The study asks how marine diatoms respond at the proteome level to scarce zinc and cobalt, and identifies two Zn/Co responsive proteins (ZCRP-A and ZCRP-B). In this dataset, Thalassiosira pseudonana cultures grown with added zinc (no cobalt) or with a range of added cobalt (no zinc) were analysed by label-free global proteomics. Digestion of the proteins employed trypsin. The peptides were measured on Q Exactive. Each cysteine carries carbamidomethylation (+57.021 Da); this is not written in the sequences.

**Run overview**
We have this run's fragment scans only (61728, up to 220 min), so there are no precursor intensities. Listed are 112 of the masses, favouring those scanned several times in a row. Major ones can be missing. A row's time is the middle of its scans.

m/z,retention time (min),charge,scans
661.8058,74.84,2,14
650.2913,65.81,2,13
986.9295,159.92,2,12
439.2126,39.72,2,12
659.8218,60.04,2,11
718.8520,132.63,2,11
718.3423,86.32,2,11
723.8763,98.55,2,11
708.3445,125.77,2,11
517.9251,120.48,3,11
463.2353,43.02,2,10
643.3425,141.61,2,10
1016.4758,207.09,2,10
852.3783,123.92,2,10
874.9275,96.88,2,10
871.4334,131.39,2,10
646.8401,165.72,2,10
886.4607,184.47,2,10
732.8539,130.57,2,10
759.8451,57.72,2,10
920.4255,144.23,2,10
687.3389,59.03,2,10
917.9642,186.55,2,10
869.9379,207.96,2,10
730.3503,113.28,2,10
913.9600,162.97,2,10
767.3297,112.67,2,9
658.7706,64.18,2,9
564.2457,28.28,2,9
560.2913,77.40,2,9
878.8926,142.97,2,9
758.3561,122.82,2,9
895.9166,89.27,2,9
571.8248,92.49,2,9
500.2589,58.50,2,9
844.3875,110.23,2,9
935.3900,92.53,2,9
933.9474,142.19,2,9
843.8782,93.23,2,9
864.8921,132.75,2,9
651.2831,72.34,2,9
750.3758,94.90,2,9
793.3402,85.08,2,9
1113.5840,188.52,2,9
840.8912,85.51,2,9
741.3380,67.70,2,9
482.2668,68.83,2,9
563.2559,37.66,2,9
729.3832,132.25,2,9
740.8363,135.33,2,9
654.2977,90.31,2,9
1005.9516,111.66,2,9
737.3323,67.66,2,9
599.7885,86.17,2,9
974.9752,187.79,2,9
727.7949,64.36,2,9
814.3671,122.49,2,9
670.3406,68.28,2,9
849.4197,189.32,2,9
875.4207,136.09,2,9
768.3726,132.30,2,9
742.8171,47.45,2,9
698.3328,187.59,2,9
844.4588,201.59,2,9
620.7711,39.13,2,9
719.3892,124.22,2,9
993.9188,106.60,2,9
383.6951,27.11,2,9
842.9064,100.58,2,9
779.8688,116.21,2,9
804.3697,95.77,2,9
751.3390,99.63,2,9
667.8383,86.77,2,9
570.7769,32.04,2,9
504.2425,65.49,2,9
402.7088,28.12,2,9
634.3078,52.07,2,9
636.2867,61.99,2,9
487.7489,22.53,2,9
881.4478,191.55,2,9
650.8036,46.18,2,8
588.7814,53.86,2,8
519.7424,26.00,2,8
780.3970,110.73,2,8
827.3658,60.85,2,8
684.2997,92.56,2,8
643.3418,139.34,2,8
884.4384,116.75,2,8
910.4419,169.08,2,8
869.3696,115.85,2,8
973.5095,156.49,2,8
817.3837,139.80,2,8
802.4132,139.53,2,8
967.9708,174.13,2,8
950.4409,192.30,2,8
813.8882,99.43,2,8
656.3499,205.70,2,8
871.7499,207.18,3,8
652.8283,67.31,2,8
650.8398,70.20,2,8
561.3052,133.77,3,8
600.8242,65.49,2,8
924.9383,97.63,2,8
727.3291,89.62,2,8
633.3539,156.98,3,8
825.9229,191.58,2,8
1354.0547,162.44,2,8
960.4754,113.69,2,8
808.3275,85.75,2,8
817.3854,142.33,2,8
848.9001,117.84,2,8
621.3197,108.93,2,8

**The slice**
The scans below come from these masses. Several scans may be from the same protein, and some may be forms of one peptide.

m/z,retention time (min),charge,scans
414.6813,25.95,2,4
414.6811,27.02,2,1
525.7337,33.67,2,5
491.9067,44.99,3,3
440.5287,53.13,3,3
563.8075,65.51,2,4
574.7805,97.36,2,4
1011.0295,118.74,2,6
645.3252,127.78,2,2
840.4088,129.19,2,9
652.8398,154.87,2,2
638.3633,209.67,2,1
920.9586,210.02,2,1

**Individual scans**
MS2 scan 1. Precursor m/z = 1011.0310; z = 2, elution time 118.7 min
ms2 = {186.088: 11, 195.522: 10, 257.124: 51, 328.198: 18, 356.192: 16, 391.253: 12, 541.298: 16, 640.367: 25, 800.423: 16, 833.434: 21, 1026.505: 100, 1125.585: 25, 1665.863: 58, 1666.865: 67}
Suggested sequence: AGGAVPTTLQVPEPDAEVAAK (prob. 0.90)
Protein: Nitrate/nitrite transporter (NRT2, B5YNF5, Thalassiosira pseudonana)
Fragment ions:
186.09 → b3
257.12 → b4
328.20 → a5
356.19 → b5
541.30 → PTTLQ internal
640.37 → PTTLQV internal
800.42 → y8
833.43 → y16^2
1026.51 → y10
1125.59 → y11
1665.86 → y16
1666.87 → y16 13C

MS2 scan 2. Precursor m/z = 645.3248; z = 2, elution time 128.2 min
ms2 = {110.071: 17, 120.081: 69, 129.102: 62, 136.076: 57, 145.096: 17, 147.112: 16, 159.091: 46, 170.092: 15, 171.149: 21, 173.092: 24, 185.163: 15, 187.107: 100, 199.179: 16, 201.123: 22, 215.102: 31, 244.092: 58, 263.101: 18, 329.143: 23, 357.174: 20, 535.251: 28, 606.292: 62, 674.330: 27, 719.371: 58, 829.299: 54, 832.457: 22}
Suggested sequence: DVNELLAAGMEK (prob. 0.99)
Protein: Uncharacterized protein (THAPSDRAFT_23855, B8C7F9, Thalassiosira pseudonana)
Fragment ions:
129.10 → y1-H2O
147.11 → y1
187.11 → a2
215.10 → b2
329.14 → b3
357.17 → NEL internal
535.25 → y5
606.29 → y6
719.37 → y7
832.46 → y8

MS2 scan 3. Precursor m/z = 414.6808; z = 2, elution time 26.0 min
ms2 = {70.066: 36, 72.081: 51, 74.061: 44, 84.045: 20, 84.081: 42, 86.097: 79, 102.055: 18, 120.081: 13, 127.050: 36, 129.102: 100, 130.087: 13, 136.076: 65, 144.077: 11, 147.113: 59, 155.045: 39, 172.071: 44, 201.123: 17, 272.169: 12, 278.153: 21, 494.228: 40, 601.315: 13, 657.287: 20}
Suggested sequence: GNYSEMK (prob. 0.85)
Protein: Nitrate/nitrite transporter (NRT2, B5YNF5, Thalassiosira pseudonana)
Fragment ions:
84.05 → imm(E-H2O)
84.08 → imm(K-NH3)
102.06 → imm(E)
129.10 → y1-H2O
130.09 → y1-NH3
136.08 → imm(Y)
144.08 → a2
147.11 → y1
155.05 → b2-NH3
172.07 → b2
278.15 → y2
494.23 → y4
657.29 → y5

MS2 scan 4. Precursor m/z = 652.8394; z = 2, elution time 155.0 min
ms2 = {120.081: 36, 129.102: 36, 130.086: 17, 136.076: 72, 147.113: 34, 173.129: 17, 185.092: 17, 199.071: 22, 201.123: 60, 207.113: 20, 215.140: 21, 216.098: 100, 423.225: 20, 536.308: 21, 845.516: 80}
Suggested sequence: TNEDPLVIFEK (prob. 0.99)
Protein: Small ribosomal subunit protein uS7c (rps7, A0T0Z9, Thalassiosira pseudonana)
Fragment ions:
120.08 → imm(F)
129.10 → y1-H2O
130.09 → y1-NH3
147.11 → y1
199.07 → b2-NH3
216.10 → b2
423.23 → y3
536.31 → y4
845.52 → y7

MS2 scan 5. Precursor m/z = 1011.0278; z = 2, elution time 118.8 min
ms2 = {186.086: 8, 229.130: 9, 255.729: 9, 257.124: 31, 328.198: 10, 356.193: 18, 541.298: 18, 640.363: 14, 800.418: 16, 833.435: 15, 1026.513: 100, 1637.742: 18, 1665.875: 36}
Same precursor as scan 1 and at about the same time. The peaks in common include that scan's b3, b4, b5, y8, y10, y16 and y16^2.
Suggested sequence: AGGAVPTTLQVPEPDAEVAAK (prob. 0.90)
Protein: Nitrate/nitrite transporter (NRT2, B5YNF5, Thalassiosira pseudonana)
Fragment ions:
186.09 → b3
229.13 → a4
257.12 → b4
328.20 → a5
356.19 → b5
541.30 → PTTLQ internal
640.36 → PTTLQV internal
800.42 → y8
833.44 → y16^2
1026.51 → y10
1665.88 → y16

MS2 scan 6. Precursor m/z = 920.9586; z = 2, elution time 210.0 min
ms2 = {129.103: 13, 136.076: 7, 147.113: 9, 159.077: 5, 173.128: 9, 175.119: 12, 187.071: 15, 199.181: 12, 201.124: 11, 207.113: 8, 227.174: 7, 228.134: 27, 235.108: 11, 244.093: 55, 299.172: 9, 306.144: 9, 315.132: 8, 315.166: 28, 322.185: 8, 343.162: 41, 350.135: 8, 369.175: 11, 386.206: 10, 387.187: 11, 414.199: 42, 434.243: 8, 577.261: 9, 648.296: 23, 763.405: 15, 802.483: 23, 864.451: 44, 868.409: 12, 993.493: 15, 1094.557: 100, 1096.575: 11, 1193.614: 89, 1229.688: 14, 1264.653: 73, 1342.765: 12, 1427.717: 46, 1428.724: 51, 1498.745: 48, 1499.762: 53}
Suggested sequence: DAGVAYAVTETAEQLFR (prob. 0.99)
Protein: 3-hydroxyisobutyrate dehydrogenase (THAPSDRAFT_2669, B8BV12, Thalassiosira pseudonana)
Fragment ions:
136.08 → imm(Y)
159.08 → a2
173.13 → VT-CO internal
175.12 → y1
187.07 → b2
201.12 → VT internal
207.11 → AY-CO internal
228.13 → AGV internal
235.11 → AY internal
244.09 → b3
299.17 → AGVA internal
306.14 → AYA internal
315.17 → a4
322.19 → y2
343.16 → b4
386.21 → a5
414.20 → b5
577.26 → b6
648.30 → b7
763.41 → y6
864.45 → y7
993.49 → y8
1094.56 → y9
1193.61 → y10
1264.65 → y11
1427.72 → y12
1428.72 → y12 13C
1498.75 → y13

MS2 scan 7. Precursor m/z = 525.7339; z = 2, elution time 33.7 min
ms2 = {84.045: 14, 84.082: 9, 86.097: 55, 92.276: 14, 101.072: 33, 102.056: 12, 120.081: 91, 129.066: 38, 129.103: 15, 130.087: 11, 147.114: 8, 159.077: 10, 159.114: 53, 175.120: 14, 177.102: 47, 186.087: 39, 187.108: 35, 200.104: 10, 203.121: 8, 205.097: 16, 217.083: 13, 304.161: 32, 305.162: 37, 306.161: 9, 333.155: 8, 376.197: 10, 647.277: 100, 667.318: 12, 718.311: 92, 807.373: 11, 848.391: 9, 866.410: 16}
Suggested sequence: GAGFAGGNDER (prob. 0.99)
Protein: Metalloprotease (ftsH, B8BVM2, Thalassiosira pseudonana)
Fragment ions:
84.05 → imm(E-H2O)
101.07 → a2
102.06 → imm(E)
120.08 → imm(F)
129.07 → b2
175.12 → y1
177.10 → GF-CO internal
186.09 → b3
205.10 → GF internal
304.16 → y2
305.16 → a4
333.16 → b4
647.28 → y6
718.31 → y7

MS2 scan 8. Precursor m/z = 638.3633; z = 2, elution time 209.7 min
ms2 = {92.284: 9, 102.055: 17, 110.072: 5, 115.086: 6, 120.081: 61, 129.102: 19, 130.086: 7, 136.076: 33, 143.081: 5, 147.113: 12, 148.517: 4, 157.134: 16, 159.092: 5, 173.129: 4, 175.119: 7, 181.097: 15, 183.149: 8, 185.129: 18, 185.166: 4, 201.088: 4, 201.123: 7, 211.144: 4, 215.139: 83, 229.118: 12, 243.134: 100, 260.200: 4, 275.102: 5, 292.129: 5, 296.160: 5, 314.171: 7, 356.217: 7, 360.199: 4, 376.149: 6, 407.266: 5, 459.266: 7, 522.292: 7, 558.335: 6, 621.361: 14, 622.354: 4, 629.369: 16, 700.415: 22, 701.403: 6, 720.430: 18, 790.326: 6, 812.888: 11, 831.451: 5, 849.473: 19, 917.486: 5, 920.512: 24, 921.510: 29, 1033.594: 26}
Suggested sequence: LELAEVVDFLK (prob. 0.99)
Protein: Metalloprotease (ftsH, B8BVM2, Thalassiosira pseudonana)
Fragment ions:
102.06 → imm(E)
120.08 → imm(F)
129.10 → y1-H2O
130.09 → y1-NH3
147.11 → y1
157.13 → LA-CO internal
185.13 → LA internal
201.09 → AE internal
201.12 → EV-CO internal
215.14 → a2
229.12 → EV internal
243.13 → b2
260.20 → y2
296.16 → ELA-H2O internal
314.17 → ELA internal
356.22 → b3
407.27 → y3
522.29 → y4
621.36 → y5
720.43 → y6
849.47 → y7
920.51 → y8
1033.59 → y9

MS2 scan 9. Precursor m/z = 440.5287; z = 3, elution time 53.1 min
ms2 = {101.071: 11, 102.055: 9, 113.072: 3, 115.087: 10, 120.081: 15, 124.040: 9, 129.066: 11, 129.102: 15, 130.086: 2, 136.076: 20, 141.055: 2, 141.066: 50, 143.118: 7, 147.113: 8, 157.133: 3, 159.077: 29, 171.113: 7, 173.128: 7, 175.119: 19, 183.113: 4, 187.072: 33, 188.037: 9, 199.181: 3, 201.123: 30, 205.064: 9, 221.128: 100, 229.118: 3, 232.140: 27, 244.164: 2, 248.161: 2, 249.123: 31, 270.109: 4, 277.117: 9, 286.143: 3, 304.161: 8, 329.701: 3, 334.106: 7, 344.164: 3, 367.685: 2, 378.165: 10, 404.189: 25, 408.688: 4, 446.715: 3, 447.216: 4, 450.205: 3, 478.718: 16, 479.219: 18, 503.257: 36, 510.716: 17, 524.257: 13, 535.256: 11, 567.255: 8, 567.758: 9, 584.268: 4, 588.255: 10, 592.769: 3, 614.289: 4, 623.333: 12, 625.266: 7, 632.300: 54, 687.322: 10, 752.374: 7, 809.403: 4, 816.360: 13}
Suggested sequence: ADLGM(ox)EVM(ox)HER (prob. 0.99)
Protein: Photosystem II protein D1 (psbA, A0T0W2, Thalassiosira pseudonana)
Fragment ions:
102.06 → imm(E)
159.08 → a2
175.12 → y1
187.07 → b2
304.16 → y2
344.16 → y5^2
408.69 → y6^2
478.72 → y8-CH4SO^2
479.22 → y8-CH4SO^2 13C
510.72 → y8^2
524.26 → y4-CH4SO
535.26 → y9-CH4SO^2
567.26 → y9^2
567.76 → y9^2 13C
588.26 → y4
687.32 → y5
816.36 → y6

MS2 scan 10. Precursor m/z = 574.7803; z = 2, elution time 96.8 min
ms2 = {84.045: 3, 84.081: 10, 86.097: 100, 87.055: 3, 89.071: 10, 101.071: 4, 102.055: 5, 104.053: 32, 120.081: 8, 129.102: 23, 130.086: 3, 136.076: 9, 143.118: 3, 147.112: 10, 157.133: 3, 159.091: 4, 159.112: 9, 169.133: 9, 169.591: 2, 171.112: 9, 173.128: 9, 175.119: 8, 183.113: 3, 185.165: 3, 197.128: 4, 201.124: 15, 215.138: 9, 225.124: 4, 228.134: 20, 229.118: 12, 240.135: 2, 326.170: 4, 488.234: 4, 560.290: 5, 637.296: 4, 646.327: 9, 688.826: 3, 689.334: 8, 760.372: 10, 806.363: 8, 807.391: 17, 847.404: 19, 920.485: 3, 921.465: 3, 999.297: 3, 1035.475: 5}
Suggested sequence: LGMSAEQAWR (prob. 0.99)
Protein: Nitrate/nitrite transporter (NRT2, B5YNF5, Thalassiosira pseudonana)
Fragment ions:
84.05 → imm(E-H2O)
86.10 → imm(L/I)
101.07 → imm(Q)
102.06 → imm(E)
104.05 → imm(M)
143.12 → a2
159.09 → imm(W)
171.11 → b2
175.12 → y1
560.29 → y4
689.33 → y5
760.37 → y6
847.40 → y7
1035.48 → y9

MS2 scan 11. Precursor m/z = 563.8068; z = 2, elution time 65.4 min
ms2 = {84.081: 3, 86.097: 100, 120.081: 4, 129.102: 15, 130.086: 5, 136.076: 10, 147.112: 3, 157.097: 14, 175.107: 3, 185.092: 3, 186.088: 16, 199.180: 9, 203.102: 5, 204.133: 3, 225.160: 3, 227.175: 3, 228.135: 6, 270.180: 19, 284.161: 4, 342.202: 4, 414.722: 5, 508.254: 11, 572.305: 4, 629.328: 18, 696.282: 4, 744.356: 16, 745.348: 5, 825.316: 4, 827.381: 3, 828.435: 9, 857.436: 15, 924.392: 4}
Suggested sequence: GVILDGPP(ox)GTGK (prob. 0.70)
Protein: Metalloprotease (ftsH, B8BVM2, Thalassiosira pseudonana), if the peptide is right
Fragment ions:
84.08 → imm(K-NH3)
86.10 → imm(L/I)
129.10 → a2
130.09 → y1-NH3
147.11 → y1
157.10 → b2
199.18 → IL-CO internal
204.13 → y2
227.18 → IL internal
270.18 → b3
342.20 → ILD internal
572.31 → y6
629.33 → y7
744.36 → y8
857.44 → y9

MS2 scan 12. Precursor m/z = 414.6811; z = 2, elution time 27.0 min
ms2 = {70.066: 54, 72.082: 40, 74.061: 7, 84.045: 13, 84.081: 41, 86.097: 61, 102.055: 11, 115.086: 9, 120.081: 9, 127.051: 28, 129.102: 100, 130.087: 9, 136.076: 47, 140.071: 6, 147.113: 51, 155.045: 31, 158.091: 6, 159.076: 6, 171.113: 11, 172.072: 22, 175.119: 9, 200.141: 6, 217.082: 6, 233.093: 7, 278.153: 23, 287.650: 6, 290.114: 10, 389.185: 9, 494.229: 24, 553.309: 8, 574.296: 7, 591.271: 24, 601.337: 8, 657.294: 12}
Same precursor as scan 3. The peaks in common include that scan's b2, y1, y2, y4 and y5.
Suggested sequence: GNYSEMK (prob. 0.75)
Protein: Nitrate/nitrite transporter (NRT2, B5YNF5, Thalassiosira pseudonana), if the peptide is right
Fragment ions:
84.05 → imm(E-H2O)
84.08 → imm(K-NH3)
102.06 → imm(E)
129.10 → y1-H2O
130.09 → y1-NH3
136.08 → imm(Y)
147.11 → y1
155.05 → b2-NH3
172.07 → b2
278.15 → y2
389.19 → y3-H2O
494.23 → y4
657.29 → y5

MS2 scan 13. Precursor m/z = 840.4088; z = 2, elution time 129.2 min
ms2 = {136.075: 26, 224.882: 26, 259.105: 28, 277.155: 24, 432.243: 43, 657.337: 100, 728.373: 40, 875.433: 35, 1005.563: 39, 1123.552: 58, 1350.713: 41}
Suggested sequence: SNGAGGLTFFAPQEQR (prob. 0.90)
Protein: Metalloprotease (ftsH, B8BVM2, Thalassiosira pseudonana)
Fragment ions:
259.11 → b3
657.34 → y5
728.37 → y6
875.43 → y7
1123.55 → y9

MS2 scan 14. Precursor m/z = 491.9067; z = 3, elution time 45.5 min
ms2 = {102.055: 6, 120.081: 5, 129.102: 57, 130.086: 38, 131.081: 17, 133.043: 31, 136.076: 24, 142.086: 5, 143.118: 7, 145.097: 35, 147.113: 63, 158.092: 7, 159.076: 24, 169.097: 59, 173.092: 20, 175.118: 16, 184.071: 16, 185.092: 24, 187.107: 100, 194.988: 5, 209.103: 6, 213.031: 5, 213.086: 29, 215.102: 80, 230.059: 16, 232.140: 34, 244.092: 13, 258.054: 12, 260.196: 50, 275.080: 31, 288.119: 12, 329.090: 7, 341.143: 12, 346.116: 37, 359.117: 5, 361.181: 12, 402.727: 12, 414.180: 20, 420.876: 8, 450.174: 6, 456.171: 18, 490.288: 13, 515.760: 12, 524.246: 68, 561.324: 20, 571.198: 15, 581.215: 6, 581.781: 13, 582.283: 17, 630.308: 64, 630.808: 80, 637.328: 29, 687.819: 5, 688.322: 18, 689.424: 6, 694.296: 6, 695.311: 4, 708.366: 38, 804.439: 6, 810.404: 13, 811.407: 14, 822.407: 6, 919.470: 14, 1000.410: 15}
Suggested sequence: VDPDQDDKATEIK (prob. 0.99)
Protein: Nitrate/nitrite transporter (NRT2, B5YNF5, Thalassiosira pseudonana)
Fragment ions:
102.06 → imm(E)
129.10 → y1-H2O
130.09 → y1-NH3
147.11 → y1
187.11 → a2
215.10 → b2
260.20 → y2
341.14 → PDQ internal
359.12 → DQD internal
402.73 → y7^2
456.17 → DPDQ internal
490.29 → y4
515.76 → y9-NH3^2
561.32 → y5
571.20 → PDQDD internal
581.78 → y10^2
582.28 → y10^2 13C
630.31 → y11^2
630.81 → y11^2 13C
687.82 → y12^2
689.42 → y6
804.44 → y7
919.47 → y8

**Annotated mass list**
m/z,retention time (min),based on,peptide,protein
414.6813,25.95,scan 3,GNYSEMK,NRT2
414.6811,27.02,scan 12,GNYSEMK (uncertain),"NRT2, if the peptide is right"
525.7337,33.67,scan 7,GAGFAGGNDER,ftsH
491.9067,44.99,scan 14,VDPDQDDKATEIK,NRT2
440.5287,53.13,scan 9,ADLGM(ox)EVM(ox)HER,psbA
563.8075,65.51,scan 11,GVILDGPP(ox)GTGK (uncertain),"ftsH, if the peptide is right"
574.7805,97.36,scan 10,LGMSAEQAWR,NRT2
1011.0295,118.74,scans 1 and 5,AGGAVPTTLQVPEPDAEVAAK,NRT2
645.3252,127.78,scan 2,DVNELLAAGMEK,Uncharacterized protein (B8C7F9)
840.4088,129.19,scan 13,SNGAGGLTFFAPQEQR,ftsH
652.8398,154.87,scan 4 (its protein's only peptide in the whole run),TNEDPLVIFEK,rps7 (rests on one peptide)
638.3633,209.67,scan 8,LELAEVVDFLK,ftsH
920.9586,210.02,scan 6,DAGVAYAVTETAEQLFR,3-hydroxyisobutyrate dehydrogenase (B8BV12)

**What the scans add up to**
- Scans 1, 3, 5, 10 and 14: 4 peptides of Nitrate/nitrite transporter (NRT2, B5YNF5, Thalassiosira pseudonana). These scans cover residues 22-34, 197-206, 233-239 and 461-481 of its 489 residues. Scan 12 may belong here too.
- Scans 7, 8 and 13: 3 peptides of Metalloprotease (ftsH, B8BVM2, Thalassiosira pseudonana). These scans cover residues 140-150, 239-249 and 420-435 of its 581 residues. Scan 11 may belong here too.